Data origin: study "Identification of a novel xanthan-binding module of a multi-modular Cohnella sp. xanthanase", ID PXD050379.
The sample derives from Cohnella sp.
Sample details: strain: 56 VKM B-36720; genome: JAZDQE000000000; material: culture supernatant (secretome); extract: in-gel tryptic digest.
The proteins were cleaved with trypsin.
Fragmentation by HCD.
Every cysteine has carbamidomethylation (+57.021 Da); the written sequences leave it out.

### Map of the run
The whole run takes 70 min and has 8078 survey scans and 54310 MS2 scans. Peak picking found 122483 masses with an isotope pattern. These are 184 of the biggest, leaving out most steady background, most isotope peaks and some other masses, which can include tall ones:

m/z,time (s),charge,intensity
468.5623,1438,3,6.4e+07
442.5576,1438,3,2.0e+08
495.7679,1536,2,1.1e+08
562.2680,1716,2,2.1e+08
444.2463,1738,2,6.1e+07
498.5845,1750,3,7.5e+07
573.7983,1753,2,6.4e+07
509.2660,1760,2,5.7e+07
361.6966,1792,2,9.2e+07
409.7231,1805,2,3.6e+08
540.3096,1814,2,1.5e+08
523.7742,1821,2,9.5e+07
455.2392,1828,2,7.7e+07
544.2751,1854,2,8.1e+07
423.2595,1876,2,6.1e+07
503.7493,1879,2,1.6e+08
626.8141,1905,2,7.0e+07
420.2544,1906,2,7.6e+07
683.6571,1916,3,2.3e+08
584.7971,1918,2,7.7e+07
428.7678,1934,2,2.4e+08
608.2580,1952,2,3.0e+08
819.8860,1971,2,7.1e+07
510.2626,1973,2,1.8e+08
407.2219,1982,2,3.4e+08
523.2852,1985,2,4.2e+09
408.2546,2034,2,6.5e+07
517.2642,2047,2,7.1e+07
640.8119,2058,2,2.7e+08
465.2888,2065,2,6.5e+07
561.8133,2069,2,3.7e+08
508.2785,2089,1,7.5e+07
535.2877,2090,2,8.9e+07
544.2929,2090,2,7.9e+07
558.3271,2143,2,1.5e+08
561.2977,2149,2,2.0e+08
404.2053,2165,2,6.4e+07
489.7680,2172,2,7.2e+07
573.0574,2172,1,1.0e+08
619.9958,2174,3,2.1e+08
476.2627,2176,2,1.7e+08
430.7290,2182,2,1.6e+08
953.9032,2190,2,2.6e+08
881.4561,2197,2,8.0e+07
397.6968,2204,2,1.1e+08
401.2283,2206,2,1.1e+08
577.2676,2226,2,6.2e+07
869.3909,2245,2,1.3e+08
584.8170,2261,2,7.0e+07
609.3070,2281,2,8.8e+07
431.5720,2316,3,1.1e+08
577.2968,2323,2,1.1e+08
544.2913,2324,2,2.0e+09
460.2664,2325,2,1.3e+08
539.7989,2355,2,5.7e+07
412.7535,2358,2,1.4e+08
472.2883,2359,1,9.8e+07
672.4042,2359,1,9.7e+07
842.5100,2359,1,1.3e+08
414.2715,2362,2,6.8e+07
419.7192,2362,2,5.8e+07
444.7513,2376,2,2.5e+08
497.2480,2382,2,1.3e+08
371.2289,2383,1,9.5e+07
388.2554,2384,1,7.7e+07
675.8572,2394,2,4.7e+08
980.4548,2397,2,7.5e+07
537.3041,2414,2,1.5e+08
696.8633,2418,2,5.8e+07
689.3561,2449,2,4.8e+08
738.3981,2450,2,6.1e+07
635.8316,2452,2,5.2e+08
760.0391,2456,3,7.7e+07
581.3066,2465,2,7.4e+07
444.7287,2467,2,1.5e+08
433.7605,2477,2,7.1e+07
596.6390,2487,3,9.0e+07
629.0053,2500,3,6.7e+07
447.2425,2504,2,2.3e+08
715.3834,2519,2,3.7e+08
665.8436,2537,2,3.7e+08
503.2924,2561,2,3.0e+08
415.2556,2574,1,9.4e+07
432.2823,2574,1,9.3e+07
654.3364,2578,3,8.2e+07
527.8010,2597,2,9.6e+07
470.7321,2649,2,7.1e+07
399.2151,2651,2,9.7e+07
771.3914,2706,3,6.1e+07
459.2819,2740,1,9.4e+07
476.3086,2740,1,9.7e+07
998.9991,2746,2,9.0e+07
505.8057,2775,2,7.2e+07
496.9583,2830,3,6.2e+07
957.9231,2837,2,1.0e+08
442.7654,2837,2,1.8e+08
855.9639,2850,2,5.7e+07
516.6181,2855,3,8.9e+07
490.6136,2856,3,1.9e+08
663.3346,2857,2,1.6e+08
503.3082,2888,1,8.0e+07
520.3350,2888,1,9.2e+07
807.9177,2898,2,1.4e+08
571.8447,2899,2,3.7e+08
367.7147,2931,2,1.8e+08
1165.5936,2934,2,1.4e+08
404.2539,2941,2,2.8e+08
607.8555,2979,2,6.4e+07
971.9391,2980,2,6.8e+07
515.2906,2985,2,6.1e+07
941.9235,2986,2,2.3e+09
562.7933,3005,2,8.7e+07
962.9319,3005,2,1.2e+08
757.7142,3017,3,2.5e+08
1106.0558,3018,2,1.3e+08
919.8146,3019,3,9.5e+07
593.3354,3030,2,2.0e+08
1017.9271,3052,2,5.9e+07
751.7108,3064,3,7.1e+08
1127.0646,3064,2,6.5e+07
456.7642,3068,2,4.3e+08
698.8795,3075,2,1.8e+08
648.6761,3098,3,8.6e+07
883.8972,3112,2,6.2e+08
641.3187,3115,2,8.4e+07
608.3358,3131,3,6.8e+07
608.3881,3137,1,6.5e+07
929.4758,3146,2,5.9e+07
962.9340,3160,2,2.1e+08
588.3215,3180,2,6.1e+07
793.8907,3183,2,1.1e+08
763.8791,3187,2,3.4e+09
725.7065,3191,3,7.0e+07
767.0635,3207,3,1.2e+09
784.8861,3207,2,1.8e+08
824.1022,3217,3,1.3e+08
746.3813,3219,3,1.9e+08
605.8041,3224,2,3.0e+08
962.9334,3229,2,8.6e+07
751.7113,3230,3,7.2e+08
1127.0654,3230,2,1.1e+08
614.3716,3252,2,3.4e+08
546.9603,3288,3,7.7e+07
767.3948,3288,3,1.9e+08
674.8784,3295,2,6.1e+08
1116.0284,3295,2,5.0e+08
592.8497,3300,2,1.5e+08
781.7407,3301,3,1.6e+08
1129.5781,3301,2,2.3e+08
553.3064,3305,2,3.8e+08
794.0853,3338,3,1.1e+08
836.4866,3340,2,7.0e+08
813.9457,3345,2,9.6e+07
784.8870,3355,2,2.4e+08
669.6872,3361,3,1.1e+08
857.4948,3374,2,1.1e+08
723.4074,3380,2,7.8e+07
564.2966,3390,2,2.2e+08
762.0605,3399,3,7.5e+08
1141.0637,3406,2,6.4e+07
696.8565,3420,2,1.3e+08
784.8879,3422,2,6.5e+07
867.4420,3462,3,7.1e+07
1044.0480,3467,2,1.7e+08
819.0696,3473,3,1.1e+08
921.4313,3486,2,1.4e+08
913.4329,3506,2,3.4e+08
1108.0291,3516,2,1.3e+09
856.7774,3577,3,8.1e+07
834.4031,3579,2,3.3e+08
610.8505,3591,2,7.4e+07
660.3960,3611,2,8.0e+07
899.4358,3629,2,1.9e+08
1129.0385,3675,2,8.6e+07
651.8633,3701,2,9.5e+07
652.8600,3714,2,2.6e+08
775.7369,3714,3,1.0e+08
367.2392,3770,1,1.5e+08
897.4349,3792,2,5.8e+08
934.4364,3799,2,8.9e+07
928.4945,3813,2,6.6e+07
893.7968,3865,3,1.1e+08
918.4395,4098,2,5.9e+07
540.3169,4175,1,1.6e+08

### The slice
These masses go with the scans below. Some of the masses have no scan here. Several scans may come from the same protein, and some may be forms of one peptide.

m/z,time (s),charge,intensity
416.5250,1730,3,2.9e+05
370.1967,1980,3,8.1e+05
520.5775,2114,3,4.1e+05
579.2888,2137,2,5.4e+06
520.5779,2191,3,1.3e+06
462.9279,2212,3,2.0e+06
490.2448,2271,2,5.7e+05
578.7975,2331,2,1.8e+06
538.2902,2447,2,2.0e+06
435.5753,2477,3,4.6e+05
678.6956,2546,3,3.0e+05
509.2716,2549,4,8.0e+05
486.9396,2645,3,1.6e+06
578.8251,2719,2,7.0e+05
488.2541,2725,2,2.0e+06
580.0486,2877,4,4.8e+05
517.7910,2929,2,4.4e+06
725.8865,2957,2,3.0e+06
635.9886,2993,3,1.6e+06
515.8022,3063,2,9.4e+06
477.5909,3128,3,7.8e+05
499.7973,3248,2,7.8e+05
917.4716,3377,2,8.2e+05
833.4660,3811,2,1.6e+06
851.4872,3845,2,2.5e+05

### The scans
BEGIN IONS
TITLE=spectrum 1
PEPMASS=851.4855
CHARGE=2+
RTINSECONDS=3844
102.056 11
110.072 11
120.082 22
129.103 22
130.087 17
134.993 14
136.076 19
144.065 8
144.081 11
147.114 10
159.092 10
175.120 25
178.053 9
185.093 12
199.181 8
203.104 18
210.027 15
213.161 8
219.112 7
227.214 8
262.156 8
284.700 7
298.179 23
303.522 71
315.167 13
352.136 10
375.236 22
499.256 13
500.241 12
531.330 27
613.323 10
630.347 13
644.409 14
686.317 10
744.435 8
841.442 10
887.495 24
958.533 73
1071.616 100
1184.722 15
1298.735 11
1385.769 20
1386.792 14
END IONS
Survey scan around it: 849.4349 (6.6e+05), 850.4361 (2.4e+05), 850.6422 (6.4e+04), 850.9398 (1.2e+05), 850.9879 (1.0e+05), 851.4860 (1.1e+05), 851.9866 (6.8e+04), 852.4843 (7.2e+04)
Assigned peaks:
102.056  immonium E
175.120  y1
185.093  b2-H2O
203.104  b2
298.179  b3-H2O
315.167  int(LSN)
375.236  y3
499.256  b5-H2O
500.241  b5-NH3
531.330  y5
613.323  b6-NH3
630.347  b6
644.409  y6
887.495  y8
958.533  y9
1071.616  y10
1184.722  y11
1298.735  y12
1385.769  y13
Best candidate: TTLSNIIANELGVSIR selected as M+1
Probability: 0.99
Source protein: Holliday junction branch migration complex subunit RuvB (ruvB, A0ABT6TDI2, Cohnella hashimotonis)

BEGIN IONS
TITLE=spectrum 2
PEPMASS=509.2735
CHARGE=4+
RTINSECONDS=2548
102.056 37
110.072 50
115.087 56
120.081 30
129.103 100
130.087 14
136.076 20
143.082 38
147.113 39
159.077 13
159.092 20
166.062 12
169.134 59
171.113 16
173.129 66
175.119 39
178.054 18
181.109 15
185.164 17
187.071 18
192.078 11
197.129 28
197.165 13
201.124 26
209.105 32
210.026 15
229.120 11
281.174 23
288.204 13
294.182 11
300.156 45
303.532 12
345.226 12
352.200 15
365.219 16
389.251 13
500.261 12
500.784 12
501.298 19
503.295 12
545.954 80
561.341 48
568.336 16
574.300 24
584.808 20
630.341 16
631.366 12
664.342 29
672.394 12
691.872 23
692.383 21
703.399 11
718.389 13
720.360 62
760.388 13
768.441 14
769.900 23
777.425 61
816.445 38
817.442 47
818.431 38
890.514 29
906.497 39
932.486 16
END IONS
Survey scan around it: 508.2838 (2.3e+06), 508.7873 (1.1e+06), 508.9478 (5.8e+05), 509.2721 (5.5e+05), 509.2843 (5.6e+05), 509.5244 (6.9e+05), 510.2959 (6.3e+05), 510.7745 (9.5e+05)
Assigned peaks:
102.056  immonium E
110.072  immonium H
159.077  a2
175.119  y1
187.071  b2
300.156  b3
389.251  y3
545.954  y14^3
720.360  y12^2
768.441  y6
769.900  y13^2
818.431  y14^2
Best candidate: ADLVPVGDDQKQHLELTR
Probability: 0.99
Source protein: Tryptophan--tRNA ligase (trpS, A0ABT6TBM4, Cohnella hashimotonis)

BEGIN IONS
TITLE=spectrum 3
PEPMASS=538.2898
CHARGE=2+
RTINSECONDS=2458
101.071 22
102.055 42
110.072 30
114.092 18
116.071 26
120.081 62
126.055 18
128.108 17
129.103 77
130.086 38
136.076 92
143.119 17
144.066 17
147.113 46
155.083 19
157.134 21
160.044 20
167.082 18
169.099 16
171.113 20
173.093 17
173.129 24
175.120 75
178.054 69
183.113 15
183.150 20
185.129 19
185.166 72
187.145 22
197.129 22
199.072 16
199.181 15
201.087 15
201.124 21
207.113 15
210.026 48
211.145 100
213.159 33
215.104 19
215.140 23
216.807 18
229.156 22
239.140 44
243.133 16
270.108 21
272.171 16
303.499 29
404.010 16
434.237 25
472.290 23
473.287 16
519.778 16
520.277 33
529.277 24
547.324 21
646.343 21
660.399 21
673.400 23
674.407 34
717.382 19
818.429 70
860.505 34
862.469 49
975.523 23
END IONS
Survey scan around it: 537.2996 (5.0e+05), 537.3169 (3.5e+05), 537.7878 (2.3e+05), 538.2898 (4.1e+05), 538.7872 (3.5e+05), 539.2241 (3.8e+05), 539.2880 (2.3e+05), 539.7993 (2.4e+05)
Assigned peaks: no ion series assigned
Best candidate: unassigned

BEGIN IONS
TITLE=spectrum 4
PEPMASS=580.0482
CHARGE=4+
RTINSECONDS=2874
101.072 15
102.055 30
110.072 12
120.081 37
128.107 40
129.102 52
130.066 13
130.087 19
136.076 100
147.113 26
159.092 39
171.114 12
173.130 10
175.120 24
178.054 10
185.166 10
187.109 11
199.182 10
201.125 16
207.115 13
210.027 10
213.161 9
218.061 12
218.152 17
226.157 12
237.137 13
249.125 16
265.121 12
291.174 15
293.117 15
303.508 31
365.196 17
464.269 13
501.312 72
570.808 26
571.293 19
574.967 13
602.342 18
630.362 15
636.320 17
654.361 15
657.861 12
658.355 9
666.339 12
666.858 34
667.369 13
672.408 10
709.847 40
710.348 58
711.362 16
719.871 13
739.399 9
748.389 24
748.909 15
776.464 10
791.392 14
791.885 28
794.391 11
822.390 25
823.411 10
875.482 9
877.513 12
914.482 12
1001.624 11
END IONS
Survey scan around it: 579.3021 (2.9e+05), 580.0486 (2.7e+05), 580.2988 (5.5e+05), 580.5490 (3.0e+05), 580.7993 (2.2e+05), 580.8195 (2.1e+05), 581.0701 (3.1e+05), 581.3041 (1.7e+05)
Assigned peaks:
101.072  immonium Q
102.055  immonium E
110.072  immonium H
120.081  immonium F
129.102  y1-H2O
130.087  y1-NH3
136.076  immonium Y
147.113  y1
159.092  immonium W
171.114  int(VA)
201.125  y2-NH3
218.152  y2
226.157  int(PK)
237.137  b2
365.196  b3
464.269  b4
501.312  y9^2
602.342  y11^2
636.320  b6
657.861  y12-H2O^2
658.355  y12-NH3^2
666.858  y12^2
739.399  y13-H2O^2
748.389  y13^2
776.464  y7
794.391  a7
822.390  b7
1001.624  y9
Best candidate: VHQVDGWYESDPKLQAFVAK
Probability: 0.99
Source protein: Ubiquinol-cytochrome c reductase iron-sulfur subunit (KB449_11080, A0ABT6TFA3, Cohnella hashimotonis)

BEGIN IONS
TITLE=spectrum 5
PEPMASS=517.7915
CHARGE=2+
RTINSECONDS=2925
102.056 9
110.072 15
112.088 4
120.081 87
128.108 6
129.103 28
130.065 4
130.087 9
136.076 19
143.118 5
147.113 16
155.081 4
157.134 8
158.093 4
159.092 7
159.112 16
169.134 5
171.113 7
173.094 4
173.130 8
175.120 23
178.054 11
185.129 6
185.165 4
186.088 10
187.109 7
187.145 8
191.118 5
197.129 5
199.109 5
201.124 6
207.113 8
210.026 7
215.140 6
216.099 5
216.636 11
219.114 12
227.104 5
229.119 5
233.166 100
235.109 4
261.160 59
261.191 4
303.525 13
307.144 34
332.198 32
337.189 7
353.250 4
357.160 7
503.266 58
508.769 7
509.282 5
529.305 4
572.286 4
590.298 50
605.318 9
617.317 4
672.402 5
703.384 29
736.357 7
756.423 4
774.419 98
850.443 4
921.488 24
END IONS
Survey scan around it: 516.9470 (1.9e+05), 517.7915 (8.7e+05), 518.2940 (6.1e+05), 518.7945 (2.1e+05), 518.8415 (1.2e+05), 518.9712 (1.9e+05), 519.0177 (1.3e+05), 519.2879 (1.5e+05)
Assigned peaks:
120.081  immonium F
129.103  y1-H2O
130.087  y1-NH3
147.113  y1
157.134  int(AL-CO)
169.134  int(PV-CO)
173.130  int(LS-CO)
185.129  int(AL)
191.118  int(FA-CO)
197.129  int(PV)
201.124  int(LS)
219.114  int(FA)
233.166  a2
261.160  b2
307.144  y2
332.198  b3
357.160  int(PVC)
503.266  y4
572.286  y5-H2O
590.298  y5
703.384  y6
774.419  y7
921.488  y8
Best candidate: IFALSPVCK
Probability: 0.99
Source protein: Ubiquinol-cytochrome c reductase iron-sulfur subunit (KB449_11080, A0ABT6TFA3, Cohnella hashimotonis)

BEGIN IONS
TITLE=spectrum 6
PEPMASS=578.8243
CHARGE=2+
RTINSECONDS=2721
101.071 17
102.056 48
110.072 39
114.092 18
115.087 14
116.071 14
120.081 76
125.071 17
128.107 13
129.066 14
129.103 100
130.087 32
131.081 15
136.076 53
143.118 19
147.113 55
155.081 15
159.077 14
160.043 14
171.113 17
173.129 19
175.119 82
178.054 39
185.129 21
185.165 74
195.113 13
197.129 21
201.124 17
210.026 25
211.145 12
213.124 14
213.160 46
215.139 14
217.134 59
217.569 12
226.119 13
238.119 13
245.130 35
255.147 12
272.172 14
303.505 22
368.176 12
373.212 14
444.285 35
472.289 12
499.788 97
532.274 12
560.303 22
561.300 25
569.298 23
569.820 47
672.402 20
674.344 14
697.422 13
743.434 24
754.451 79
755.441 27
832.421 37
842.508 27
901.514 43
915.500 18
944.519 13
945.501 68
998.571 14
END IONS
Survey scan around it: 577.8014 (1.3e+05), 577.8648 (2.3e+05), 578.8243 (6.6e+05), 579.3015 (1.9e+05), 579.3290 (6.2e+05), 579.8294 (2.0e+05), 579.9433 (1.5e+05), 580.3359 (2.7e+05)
Assigned peaks:
120.081  immonium F
129.103  y1-H2O
130.087  y1-NH3
131.081  a2
147.113  y1
159.077  b2
238.119  b3-H2O
444.285  y4
499.788  y10^2
569.820  prec-H2O^2
697.422  y7
754.451  y8
901.514  y9
998.571  y10
Best candidate: GTPFGGPVPTVK
Probability: 0.95
Source protein: Altronate dehydratase family protein (KB449_33765, A0ABT6TUE8, Cohnella hashimotonis)

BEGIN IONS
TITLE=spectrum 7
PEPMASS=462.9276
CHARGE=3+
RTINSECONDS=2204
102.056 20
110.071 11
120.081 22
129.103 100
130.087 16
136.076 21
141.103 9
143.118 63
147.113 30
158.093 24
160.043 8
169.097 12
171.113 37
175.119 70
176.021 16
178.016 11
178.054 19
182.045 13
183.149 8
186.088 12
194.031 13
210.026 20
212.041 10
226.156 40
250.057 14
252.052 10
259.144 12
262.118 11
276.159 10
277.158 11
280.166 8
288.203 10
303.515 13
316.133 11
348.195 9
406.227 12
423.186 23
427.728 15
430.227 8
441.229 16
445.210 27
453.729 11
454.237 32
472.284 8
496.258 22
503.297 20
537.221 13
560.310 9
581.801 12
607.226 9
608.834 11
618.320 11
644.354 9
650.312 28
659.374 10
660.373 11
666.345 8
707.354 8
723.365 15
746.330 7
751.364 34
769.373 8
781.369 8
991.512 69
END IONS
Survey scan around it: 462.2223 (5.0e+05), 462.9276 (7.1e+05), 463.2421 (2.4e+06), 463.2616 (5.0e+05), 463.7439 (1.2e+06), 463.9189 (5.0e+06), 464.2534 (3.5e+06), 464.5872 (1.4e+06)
Assigned peaks:
102.056  immonium E
129.103  y1-H2O
130.087  y1-NH3
136.076  immonium Y
143.118  a2
147.113  y1
171.113  b2
406.227  y10^3
496.258  y8^2
560.310  y9^2
608.834  y10^2
644.354  y11^2
666.345  y5
781.369  y6
991.512  y8
Best candidate: VAPKPLDEYQVK
Probability: 0.99
Source protein: Ubiquinol-cytochrome c reductase iron-sulfur subunit (KB449_11080, A0ABT6TFA3, Cohnella hashimotonis)

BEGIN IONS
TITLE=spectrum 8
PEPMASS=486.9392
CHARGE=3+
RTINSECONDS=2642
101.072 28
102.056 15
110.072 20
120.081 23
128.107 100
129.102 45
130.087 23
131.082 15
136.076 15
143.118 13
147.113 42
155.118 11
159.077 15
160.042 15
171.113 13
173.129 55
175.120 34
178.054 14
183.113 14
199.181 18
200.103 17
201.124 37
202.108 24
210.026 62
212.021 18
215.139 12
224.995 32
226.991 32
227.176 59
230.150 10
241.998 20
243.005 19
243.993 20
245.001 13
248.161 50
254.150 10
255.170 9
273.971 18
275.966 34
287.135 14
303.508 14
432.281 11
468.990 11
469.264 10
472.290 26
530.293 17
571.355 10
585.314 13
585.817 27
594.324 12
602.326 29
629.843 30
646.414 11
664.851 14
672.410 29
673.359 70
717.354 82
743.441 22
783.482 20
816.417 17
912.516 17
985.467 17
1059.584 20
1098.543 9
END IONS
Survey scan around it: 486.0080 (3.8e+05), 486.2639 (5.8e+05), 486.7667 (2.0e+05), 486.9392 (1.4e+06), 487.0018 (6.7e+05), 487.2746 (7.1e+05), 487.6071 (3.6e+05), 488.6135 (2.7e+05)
Assigned peaks:
101.072  immonium Q
102.056  immonium E
110.072  immonium H
120.081  immonium F
129.102  y1-H2O
130.087  y1-NH3
147.113  y1
173.129  a2
183.113  b2-H2O
201.124  b2
230.150  y2-H2O
248.161  y2
254.150  b3-H2O
287.135  int(SAQ)
432.281  y4
530.293  y9^2
585.314  y10-H2O^2
585.817  y10-NH3^2
594.324  y10^2
629.843  y11^2
646.414  y6
664.851  y12-NH3^2
673.359  y12^2
912.516  y8
1059.584  y9
Best candidate: LSAQFEHTIAITK
Probability: 0.99
Source protein: Methionine aminopeptidase (map, A0ABT6TCK9, Cohnella hashimotonis)

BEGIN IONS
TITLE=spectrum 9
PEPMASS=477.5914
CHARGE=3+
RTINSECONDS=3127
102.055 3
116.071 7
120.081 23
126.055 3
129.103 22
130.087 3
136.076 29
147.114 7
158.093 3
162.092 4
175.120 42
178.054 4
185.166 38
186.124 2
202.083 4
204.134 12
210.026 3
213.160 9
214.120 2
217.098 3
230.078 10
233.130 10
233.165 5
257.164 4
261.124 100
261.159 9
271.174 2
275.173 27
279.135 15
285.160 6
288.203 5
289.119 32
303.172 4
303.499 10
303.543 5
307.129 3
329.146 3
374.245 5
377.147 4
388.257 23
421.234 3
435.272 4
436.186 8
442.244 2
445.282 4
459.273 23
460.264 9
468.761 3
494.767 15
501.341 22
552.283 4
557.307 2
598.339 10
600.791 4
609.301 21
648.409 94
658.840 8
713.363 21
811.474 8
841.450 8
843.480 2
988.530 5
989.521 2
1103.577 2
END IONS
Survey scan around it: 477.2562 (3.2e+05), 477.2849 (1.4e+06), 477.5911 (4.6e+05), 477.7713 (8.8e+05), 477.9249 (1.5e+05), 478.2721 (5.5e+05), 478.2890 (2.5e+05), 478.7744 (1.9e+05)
Assigned peaks:
120.081  immonium F
136.076  immonium Y
158.093  y1-NH3
175.120  y1
185.166  a2
213.160  b2
271.174  y2-NH3
288.203  y2
329.146  int(VND)
377.147  int(NDF)
421.234  y6^2
435.272  y3
494.767  y7^2
552.283  y8^2
598.339  y4
600.791  y9-NH3^2
609.301  y9^2
658.840  y10^2
713.363  y5
841.450  y6
988.530  y7
Best candidate: LVNDFKDYFIR selected as M+1
Probability: 0.99
Source protein: Altronate dehydratase family protein (KB449_33765, A0ABT6TUE8, Cohnella hashimotonis)

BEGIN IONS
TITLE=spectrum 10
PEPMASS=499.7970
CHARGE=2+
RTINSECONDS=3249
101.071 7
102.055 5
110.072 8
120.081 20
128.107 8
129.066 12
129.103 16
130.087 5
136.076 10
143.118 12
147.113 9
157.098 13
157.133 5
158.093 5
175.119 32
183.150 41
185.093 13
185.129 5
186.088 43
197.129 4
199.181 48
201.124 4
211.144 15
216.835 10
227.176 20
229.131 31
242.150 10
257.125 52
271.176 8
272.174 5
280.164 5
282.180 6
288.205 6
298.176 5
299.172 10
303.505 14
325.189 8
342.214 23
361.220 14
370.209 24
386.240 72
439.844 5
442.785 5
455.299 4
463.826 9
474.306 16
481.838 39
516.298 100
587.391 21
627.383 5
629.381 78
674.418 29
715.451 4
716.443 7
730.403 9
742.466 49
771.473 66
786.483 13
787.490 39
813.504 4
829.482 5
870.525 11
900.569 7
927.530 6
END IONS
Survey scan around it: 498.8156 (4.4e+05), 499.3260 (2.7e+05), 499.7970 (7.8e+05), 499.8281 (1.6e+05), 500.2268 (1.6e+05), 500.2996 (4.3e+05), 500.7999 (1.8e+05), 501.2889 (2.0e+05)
Assigned peaks:
101.071  a2
129.066  b2
158.093  a3
175.119  y1
186.088  b3
229.131  a4
242.150  int(GAI)
257.125  b4
271.176  y2-NH3
288.205  y2
299.172  int(GGAI)
342.214  a5
370.209  b5
516.298  y4
629.381  y5
742.466  y6
813.504  y7
870.525  y8
Best candidate: AGGAIIPMLR
Probability: 0.80
Also possible: AGGAILPMIR [0.20]
Source protein: Ubiquinol-cytochrome c reductase iron-sulfur subunit (KB449_11080, A0ABT6TFA3, Cohnella hashimotonis)

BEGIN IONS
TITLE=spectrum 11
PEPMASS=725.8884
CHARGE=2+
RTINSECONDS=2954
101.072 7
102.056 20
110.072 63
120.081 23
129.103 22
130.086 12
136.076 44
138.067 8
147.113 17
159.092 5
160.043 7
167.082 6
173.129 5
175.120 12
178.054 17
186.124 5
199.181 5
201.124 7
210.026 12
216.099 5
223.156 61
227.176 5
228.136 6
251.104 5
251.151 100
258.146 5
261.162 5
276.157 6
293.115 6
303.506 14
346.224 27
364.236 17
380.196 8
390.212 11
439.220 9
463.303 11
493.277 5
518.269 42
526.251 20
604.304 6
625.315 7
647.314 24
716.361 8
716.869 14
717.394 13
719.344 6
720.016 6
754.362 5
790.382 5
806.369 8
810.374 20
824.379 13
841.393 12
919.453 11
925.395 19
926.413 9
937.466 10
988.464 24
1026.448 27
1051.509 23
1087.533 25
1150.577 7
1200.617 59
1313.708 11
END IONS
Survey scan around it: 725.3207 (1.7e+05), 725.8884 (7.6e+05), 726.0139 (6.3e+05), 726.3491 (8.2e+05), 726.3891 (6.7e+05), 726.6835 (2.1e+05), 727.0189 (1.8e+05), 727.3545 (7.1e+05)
Assigned peaks:
102.056  immonium E
110.072  immonium H
120.081  immonium F
129.103  y1-H2O
130.086  y1-NH3
136.076  immonium Y
147.113  y1
199.181  int(LL-CO)
223.156  a2
227.176  int(LL)
251.104  int(SY)
251.151  b2
258.146  y2-H2O
276.157  y2
293.115  int(YE)
346.224  b3-H2O
364.236  b3
439.220  y3
463.303  b4
526.251  y4
625.315  y5
754.362  y6
841.393  y7
988.464  y8
1087.533  y9
1200.617  y10
1313.708  y11
Best candidate: HLLVFSEVSYEK
Probability: 0.99
Source protein: YpuI family protein (KB449_16555, A0ABT6TIF1, Cohnella hashimotonis)
Another precursor seems to contribute: ELHIEDSLNVTDYEGAGASR [z=3] - y1 175.120, b3 380.196, y4 390.212, b4 493.277, y6 518.269, y7 647.314, y8 810.374, b7 824.379, b8 937.466, y10 1026.448, b9 1051.509, b10 1150.577

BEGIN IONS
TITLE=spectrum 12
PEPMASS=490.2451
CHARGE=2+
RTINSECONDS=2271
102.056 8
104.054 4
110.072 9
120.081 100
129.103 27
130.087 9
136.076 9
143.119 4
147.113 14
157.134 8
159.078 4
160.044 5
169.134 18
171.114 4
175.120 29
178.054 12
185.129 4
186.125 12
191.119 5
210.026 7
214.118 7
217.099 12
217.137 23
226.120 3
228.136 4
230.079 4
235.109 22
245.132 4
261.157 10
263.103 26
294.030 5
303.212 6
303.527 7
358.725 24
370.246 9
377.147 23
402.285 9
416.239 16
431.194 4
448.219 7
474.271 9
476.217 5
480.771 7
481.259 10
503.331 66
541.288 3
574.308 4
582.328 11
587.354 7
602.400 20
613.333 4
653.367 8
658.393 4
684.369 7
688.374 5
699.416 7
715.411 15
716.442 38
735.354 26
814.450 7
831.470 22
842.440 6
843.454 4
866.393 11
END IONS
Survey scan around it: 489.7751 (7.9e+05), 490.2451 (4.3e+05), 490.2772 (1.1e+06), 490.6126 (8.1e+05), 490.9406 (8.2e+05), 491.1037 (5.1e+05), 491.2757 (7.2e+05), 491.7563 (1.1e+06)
Assigned peaks:
104.054  immonium M
129.103  y1-H2O
130.087  y1-NH3
147.113  y1
217.137  a2
245.132  b2
735.354  y7
866.393  y8
Best candidate: IMSLDDASK
Probability: 0.90
Source protein: Tryptophan--tRNA ligase (trpS, A0ABT6TBM4, Cohnella hashimotonis)

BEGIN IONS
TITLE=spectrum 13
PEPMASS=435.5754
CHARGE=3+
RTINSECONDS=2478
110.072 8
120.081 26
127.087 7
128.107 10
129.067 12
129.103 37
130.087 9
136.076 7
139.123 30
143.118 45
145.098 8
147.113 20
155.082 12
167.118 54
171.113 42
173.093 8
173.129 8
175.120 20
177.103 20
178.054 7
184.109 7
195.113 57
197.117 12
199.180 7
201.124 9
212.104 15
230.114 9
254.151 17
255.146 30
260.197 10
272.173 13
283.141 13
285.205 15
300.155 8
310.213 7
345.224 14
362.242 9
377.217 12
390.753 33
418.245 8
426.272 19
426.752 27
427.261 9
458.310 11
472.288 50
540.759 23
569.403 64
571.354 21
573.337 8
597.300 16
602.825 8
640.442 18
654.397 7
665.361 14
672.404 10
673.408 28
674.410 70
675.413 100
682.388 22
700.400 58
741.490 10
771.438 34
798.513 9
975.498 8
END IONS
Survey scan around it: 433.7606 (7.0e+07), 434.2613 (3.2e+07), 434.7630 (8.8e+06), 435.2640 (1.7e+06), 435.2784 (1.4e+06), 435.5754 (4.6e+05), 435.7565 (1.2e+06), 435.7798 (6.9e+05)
Assigned peaks:
173.129  a2
175.120  y1
201.124  b2
345.224  y3
458.310  y4
573.337  y5
602.825  y10^2
975.498  y8
Best candidate: VTKECLDIGIR selected as M+1
Probability: 0.90
Source protein: Methionine aminopeptidase (map, A0ABT6TCK9, Cohnella hashimotonis)

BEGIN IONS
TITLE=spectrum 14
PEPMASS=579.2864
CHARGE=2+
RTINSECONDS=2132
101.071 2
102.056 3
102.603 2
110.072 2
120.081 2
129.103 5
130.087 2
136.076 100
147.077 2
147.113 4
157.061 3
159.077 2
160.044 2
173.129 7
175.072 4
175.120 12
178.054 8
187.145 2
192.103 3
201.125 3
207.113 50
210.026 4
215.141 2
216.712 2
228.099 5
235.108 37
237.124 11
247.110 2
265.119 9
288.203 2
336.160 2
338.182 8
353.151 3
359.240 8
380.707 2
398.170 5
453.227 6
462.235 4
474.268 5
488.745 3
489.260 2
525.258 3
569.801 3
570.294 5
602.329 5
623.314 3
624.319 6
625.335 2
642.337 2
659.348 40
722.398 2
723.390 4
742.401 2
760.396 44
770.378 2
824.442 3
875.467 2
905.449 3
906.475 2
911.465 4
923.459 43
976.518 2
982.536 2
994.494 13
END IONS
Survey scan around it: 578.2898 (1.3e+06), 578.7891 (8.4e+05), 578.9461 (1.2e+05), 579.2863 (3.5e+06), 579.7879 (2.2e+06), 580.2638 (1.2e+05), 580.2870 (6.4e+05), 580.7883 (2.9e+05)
Assigned peaks:
101.071  immonium Q
136.076  immonium Y
159.077  int(TG)
175.120  y1
207.113  a2
235.108  b2
237.124  int(YT-CO)
247.110  int(YT-H2O)
265.119  int(YT)
288.203  y2
359.240  y3
398.170  b3
453.227  y8-H2O^2
462.235  y8^2
474.268  y4
488.745  y9-H2O^2
602.329  y5
659.348  y6
760.396  y7
905.449  y8-H2O
923.459  y8
994.494  y9
Best candidate: YAYTGQDAIR
Probability: 0.99
Source protein: YpuI family protein (KB449_16555, A0ABT6TIF1, Cohnella hashimotonis)

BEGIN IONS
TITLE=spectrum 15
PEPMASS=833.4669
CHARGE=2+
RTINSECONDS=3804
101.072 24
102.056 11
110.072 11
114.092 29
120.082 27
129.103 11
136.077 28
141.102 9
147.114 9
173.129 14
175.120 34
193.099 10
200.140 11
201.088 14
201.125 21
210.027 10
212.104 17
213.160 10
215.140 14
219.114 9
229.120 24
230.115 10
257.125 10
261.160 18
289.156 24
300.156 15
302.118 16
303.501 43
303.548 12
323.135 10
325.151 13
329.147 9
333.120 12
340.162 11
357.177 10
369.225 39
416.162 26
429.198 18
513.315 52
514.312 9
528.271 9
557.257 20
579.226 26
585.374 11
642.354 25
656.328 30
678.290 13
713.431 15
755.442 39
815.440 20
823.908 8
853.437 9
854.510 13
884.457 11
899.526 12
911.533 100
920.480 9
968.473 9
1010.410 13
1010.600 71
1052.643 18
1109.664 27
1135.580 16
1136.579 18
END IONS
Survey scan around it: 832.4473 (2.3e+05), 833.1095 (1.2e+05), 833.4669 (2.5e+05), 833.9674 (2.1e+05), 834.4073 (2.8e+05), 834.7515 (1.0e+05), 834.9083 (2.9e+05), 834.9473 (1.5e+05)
Assigned peaks:
101.072  immonium Q
102.056  immonium E
175.120  y1
201.088  int(AE)
201.125  a2
213.160  int(VL)
229.120  b2
300.156  b3
329.147  int(AEQ)
357.177  int(EQV)
429.198  b4
513.315  y4
557.257  b5
642.354  y5
656.328  b6
755.442  y6
854.510  y7
911.533  y8
1010.600  y9
1109.664  y10
1136.579  b11-NH3
Best candidate: DLAEQVVGVLEPLQR
Probability: 0.99
Source protein: Tryptophan--tRNA ligase (trpS, A0ABT6TBM4, Cohnella hashimotonis)

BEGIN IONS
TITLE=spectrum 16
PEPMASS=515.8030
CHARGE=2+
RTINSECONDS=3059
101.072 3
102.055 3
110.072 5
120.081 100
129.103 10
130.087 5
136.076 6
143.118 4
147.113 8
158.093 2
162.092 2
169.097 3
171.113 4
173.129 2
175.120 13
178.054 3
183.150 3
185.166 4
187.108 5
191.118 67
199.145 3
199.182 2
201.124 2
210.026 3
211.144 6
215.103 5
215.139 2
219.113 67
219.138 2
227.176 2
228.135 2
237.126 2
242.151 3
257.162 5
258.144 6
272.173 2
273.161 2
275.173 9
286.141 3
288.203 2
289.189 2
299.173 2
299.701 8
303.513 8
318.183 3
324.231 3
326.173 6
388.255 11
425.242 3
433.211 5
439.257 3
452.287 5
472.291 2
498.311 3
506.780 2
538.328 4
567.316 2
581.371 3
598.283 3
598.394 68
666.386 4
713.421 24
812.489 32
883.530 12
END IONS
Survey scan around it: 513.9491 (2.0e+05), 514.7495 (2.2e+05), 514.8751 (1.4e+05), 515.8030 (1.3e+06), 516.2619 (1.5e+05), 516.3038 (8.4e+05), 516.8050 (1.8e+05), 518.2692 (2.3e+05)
Assigned peaks:
101.072  immonium Q
120.081  immonium F
129.103  y1-H2O
130.087  y1-NH3
143.118  int(AV-CO)
147.113  y1
171.113  int(AV)
183.150  int(PL-CO)
187.108  int(VD-CO)
191.118  a2
199.182  int(LL-CO)
211.144  int(PL)
215.103  int(VD)
219.113  b2
227.176  int(LL)
242.151  int(LQ)
257.162  y2-H2O
258.144  y2-NH3
275.173  y2
286.141  int(AVD)
299.701  y5^2
318.183  b3
324.231  int(PLL)
326.173  int(DPL)
388.255  y3
425.242  int(VDPL)
433.211  b4
439.257  int(DPLL)
452.287  int(PLLQ)
581.371  y5-NH3
598.394  y5
713.421  y6
812.489  y7
883.530  y8
Best candidate: FAVDPLLQK
Probability: 0.90
Also possible: FAVDPILQK [0.05]
Source protein: Ubiquinol-cytochrome c reductase iron-sulfur subunit (KB449_11080, A0ABT6TFA3, Cohnella hashimotonis)

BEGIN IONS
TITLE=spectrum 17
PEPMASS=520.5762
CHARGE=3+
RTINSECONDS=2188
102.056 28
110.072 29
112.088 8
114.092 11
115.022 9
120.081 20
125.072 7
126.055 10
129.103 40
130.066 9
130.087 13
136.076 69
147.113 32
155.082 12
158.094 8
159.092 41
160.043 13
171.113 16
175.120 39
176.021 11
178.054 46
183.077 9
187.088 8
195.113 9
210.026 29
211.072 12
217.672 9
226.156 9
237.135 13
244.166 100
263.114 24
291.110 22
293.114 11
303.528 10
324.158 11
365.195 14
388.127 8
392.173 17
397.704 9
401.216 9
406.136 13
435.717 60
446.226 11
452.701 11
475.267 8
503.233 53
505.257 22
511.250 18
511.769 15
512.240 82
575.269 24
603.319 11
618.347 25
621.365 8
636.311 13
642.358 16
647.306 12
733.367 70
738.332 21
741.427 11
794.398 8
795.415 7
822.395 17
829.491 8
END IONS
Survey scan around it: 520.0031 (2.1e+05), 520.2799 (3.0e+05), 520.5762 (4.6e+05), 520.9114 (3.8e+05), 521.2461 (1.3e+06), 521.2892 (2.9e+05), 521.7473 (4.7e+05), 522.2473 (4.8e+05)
Compared with scan 4, the neutral mass is about 757.46 Da lighter. The peaks in common include scan 4's b2, b3, b6, b7 and y1. Shifted by that mass: that scan's y9 to 244.166 (y2 here).
Assigned peaks:
102.056  immonium E
110.072  immonium H
129.103  y1-H2O
130.087  y1-NH3
136.076  immonium Y
147.113  y1
159.092  immonium W
226.156  y2-H2O
237.135  b2
244.166  y2
365.195  b3
446.226  y4
575.269  y5
636.311  b6
738.332  y6
794.398  a7
822.395  b7
Best candidate: VHQVDGWYESDPK
Probability: 0.99
Source protein: Ubiquinol-cytochrome c reductase iron-sulfur subunit (KB449_11080, A0ABT6TFA3, Cohnella hashimotonis)

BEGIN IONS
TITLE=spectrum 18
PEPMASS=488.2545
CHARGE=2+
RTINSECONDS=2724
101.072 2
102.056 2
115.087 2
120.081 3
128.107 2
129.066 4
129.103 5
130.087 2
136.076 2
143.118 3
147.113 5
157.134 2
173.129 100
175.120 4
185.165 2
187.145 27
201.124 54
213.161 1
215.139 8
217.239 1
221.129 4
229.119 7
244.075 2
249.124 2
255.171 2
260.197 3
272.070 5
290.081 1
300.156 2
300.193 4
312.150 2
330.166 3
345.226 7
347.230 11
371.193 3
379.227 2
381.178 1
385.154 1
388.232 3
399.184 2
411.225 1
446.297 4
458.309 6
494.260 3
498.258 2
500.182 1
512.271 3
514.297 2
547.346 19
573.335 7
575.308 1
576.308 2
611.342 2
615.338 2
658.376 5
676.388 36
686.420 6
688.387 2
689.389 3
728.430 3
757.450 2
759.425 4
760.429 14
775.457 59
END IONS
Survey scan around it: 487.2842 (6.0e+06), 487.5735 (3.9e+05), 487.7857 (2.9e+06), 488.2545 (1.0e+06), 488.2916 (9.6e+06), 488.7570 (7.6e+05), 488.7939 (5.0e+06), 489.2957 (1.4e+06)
Assigned peaks:
102.056  a1
175.120  y1
272.070  b2-H2O
290.081  b2
345.226  y3
385.154  b3-H2O
458.309  y4
500.182  b4-H2O
573.335  y5
686.420  y6
Best candidate: ECLDIGIR
Probability: 0.85
Source protein: Methionine aminopeptidase (map, A0ABT6TCK9, Cohnella hashimotonis)

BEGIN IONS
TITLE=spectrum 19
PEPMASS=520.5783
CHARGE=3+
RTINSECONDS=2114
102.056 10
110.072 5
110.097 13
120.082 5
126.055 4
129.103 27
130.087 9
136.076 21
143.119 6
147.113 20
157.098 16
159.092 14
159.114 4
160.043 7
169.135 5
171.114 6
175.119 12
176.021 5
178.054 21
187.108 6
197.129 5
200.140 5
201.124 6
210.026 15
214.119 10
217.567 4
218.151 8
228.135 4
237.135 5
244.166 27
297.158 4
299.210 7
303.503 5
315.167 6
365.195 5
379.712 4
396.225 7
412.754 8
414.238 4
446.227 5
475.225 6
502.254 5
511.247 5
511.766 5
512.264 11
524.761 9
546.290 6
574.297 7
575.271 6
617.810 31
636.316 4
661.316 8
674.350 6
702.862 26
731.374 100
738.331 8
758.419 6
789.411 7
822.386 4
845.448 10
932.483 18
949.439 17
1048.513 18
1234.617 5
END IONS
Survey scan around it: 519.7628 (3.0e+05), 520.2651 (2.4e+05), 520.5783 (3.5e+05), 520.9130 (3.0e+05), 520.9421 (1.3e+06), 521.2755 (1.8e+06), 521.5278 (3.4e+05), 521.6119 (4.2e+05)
The same precursor as scan 17. Recurring here: that scan's b3, b6, b7, y1, y2, y4, y5 and y6.
Assigned peaks:
102.056  immonium E
110.072  immonium H
129.103  y1-H2O
130.087  y1-NH3
136.076  immonium Y
147.113  y1
159.092  immonium W
237.135  b2
244.166  y2
365.195  b3
446.227  y4
575.271  y5
636.316  b6
738.331  y6
822.386  b7
Best candidate: VHQVDGWYESDPK
Probability: 0.99
Source protein: Ubiquinol-cytochrome c reductase iron-sulfur subunit (KB449_11080, A0ABT6TFA3, Cohnella hashimotonis)

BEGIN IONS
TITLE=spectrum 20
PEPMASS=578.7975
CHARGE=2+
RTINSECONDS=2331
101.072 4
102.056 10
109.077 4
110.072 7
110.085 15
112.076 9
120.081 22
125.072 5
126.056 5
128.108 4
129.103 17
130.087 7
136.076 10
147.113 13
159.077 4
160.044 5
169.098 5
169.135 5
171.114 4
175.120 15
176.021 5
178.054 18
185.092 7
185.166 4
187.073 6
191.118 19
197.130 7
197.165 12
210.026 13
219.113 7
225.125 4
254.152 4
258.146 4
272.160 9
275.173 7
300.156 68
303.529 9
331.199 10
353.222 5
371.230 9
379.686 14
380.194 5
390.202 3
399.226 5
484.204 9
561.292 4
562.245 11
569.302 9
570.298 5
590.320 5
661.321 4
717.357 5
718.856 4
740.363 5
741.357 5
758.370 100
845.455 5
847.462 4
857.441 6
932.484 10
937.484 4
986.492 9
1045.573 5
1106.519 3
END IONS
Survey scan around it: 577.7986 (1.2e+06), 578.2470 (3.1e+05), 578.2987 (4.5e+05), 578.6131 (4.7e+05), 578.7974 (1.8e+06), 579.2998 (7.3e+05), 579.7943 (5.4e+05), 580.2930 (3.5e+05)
Relative to scan 2, the neutral mass is about 877.48 Da lighter. Recurring here: scan 2's b2 and b3. Shifted by that mass, divided by the ion's charge: that scan's y14^2 to 379.686 (y7^2 here).
Assigned peaks:
101.072  immonium Q
129.103  y1-H2O
130.087  y1-NH3
147.113  y1
159.077  a2
169.135  int(VP-CO)
187.073  b2
197.130  int(VP)
254.152  int(PVG)
258.146  y2-NH3
272.160  a3
275.173  y2
300.156  b3
353.222  int(VPVG)
371.230  a4
379.686  y7^2
390.202  y3
399.226  b4
484.204  int(PVGDD)
562.245  y5
661.321  y6
740.363  y7-H2O
741.357  y7-NH3
758.370  y7
857.441  y8
Best candidate: ADLVPVGDDQK
Probability: 0.99
Source protein: Tryptophan--tRNA ligase (trpS, A0ABT6TBM4, Cohnella hashimotonis)

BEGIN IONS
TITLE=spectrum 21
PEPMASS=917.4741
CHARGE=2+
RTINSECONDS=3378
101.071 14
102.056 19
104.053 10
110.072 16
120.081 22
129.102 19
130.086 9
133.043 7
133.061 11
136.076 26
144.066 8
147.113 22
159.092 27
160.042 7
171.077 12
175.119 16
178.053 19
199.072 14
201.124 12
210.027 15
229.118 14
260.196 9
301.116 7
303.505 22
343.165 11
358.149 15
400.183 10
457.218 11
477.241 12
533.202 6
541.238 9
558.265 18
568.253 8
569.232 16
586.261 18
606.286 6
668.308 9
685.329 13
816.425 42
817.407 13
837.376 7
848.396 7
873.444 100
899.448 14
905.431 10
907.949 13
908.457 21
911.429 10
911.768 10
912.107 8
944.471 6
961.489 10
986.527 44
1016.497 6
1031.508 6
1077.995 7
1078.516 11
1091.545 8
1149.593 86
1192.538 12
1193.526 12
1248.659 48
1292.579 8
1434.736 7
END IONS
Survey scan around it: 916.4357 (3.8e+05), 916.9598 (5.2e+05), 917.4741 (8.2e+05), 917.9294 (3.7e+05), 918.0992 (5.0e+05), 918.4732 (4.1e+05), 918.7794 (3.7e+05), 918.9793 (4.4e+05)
Assigned peaks:
102.056  immonium E
136.076  immonium Y
159.092  immonium W
175.119  y1
201.124  a2
229.118  b2
301.116  int(ENG)
343.165  b3
358.149  int(NGW)
400.183  b4
457.218  int(NGWV)
477.241  y4
558.265  a5
568.253  b5-H2O
569.232  b5-NH3
586.261  b5
606.286  y5
668.308  b6-NH3
685.329  b6
816.425  y7
848.396  b7
873.444  y8
908.457  prec-H2O^2
961.489  b8
986.527  y9
1149.593  y10
1248.659  y11
1434.736  y12
Best candidate: VENGWVYLGPLESNTR
Probability: 0.90
Source protein: Ubiquinol-cytochrome c reductase iron-sulfur subunit (KB449_11080, A0ABT6TFA3, Cohnella hashimotonis)

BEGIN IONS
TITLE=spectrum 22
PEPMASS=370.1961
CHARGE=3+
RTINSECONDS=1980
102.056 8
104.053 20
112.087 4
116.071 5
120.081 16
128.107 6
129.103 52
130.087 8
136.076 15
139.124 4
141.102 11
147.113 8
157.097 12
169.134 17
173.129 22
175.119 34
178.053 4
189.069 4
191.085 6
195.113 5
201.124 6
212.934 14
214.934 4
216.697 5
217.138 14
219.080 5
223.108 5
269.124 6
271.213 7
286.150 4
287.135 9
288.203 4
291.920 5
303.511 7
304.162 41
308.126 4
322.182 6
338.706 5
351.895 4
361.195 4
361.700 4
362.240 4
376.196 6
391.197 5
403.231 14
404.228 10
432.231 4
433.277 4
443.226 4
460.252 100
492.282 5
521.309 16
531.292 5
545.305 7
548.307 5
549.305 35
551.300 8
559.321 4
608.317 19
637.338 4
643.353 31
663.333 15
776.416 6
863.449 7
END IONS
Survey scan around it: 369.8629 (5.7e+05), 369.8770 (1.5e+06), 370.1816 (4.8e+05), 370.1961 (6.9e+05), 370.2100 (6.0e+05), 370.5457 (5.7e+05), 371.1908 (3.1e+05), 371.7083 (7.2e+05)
Assigned peaks:
104.053  immonium M
129.103  y1-H2O
130.087  y1-NH3
147.113  y1
217.138  a2
362.240  y3
432.231  y8^2
433.277  y4
548.307  y5
663.333  y6
776.416  y7
863.449  y8
Best candidate: IMSLDDASKK selected as M+1
Probability: 0.90
Source protein: Tryptophan--tRNA ligase (trpS, A0ABT6TBM4, Cohnella hashimotonis)

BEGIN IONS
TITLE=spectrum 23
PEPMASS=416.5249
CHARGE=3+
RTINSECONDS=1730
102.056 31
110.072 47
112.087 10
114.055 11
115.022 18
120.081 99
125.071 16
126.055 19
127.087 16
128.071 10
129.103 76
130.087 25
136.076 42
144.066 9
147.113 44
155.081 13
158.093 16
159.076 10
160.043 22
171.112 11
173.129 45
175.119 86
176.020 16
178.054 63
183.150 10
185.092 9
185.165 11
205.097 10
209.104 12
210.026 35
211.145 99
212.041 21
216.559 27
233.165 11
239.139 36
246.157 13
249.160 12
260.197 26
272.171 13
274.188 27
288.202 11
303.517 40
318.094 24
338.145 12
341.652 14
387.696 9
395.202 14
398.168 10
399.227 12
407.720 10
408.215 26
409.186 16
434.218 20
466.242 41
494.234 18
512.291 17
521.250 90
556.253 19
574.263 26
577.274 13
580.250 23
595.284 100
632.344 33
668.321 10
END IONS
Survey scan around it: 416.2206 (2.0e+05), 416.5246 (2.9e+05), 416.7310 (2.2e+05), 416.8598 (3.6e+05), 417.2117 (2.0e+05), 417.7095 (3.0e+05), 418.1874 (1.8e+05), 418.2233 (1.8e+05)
Assigned peaks:
110.072  immonium H
112.087  immonium R-NH3
120.081  immonium F
158.093  y1-NH3
175.119  y1
205.097  b4^2
209.104  b2
274.188  y2
338.145  b3
409.186  b4
434.218  y3
521.250  y4
580.250  b6
668.321  y5
Best candidate: HAQ(+0.98)ANGFSCVR
Probability: 0.90
Also possible: HAQAN(+0.98)GFSCVR [0.10]
Source protein: Methionine aminopeptidase (map, A0ABT6TCK9, Cohnella hashimotonis)

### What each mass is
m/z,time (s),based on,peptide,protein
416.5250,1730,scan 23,HAQ(+0.98)ANGFSCVR (site uncertain),map
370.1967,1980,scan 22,IMSLDDASKK selected as M+1,trpS
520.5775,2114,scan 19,VHQVDGWYESDPK,Ubiquinol-cytochrome c reductase iron-sulfur subunit (A0ABT6TFA3)
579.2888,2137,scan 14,YAYTGQDAIR,YpuI family protein (A0ABT6TIF1)
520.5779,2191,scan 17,VHQVDGWYESDPK,Ubiquinol-cytochrome c reductase iron-sulfur subunit (A0ABT6TFA3)
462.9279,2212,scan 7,VAPKPLDEYQVK,Ubiquinol-cytochrome c reductase iron-sulfur subunit (A0ABT6TFA3)
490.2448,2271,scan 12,IMSLDDASK,trpS
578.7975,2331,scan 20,ADLVPVGDDQK,trpS
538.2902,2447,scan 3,unassigned,-
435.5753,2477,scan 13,VTKECLDIGIR selected as M+1,map
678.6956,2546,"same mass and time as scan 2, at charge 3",ADLVPVGDDQKQHLELTR,trpS
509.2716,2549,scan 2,ADLVPVGDDQKQHLELTR,trpS
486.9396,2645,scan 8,LSAQFEHTIAITK,map
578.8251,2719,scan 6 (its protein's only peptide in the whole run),GTPFGGPVPTVK,Altronate dehydratase family protein (A0ABT6TUE8) (rests on one peptide)
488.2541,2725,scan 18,ECLDIGIR,map
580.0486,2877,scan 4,VHQVDGWYESDPKLQAFVAK,Ubiquinol-cytochrome c reductase iron-sulfur subunit (A0ABT6TFA3)
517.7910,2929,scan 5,IFALSPVCK,Ubiquinol-cytochrome c reductase iron-sulfur subunit (A0ABT6TFA3)
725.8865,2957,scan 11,HLLVFSEVSYEK,YpuI family protein (A0ABT6TIF1)
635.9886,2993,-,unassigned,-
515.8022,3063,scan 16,FAVDPLLQK,Ubiquinol-cytochrome c reductase iron-sulfur subunit (A0ABT6TFA3)
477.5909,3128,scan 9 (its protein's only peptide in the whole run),LVNDFKDYFIR selected as M+1,Altronate dehydratase family protein (A0ABT6TUE8) (rests on one peptide)
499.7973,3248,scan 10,AGGAIIPMLR (I or L uncertain),Ubiquinol-cytochrome c reductase iron-sulfur subunit (A0ABT6TFA3)
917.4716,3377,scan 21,VENGWVYLGPLESNTR,Ubiquinol-cytochrome c reductase iron-sulfur subunit (A0ABT6TFA3)
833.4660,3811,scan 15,DLAEQVVGVLEPLQR,trpS
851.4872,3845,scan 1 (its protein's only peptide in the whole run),TTLSNIIANELGVSIR selected as M+1,ruvB (rests on one peptide)

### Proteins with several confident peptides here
- Scans 2, 12, 15, 20 and 22: 5 peptides of Tryptophan--tRNA ligase (trpS, A0ABT6TBM4, Cohnella hashimotonis). These scans cover residues 144-161, 189-198 and 277-291 of its 335 residues.
- Scans 4, 5, 7, 10, 16, 17, 19 and 21: 7 peptides of Ubiquinol-cytochrome c reductase iron-sulfur subunit (KB449_11080, A0ABT6TFA3, Cohnella hashimotonis). These scans cover residues 37-55, 81-100, 106-114 and 149-176 of its 177 residues.
- Scans 6 and 9: 2 peptides of Altronate dehydratase family protein (KB449_33765, A0ABT6TUE8, Cohnella hashimotonis). These scans cover residues 383-393 and 476-487 of its 555 residues.
- Scans 8, 13, 18 and 23: 4 peptides of Methionine aminopeptidase (map, A0ABT6TCK9, Cohnella hashimotonis). These scans cover residues 125-135, 153-163 and 227-239 of its 249 residues.
- Scans 11 and 14: 2 peptides of YpuI family protein (KB449_16555, A0ABT6TIF1, Cohnella hashimotonis). These scans cover residues 55-66 and 110-119 of its 162 residues.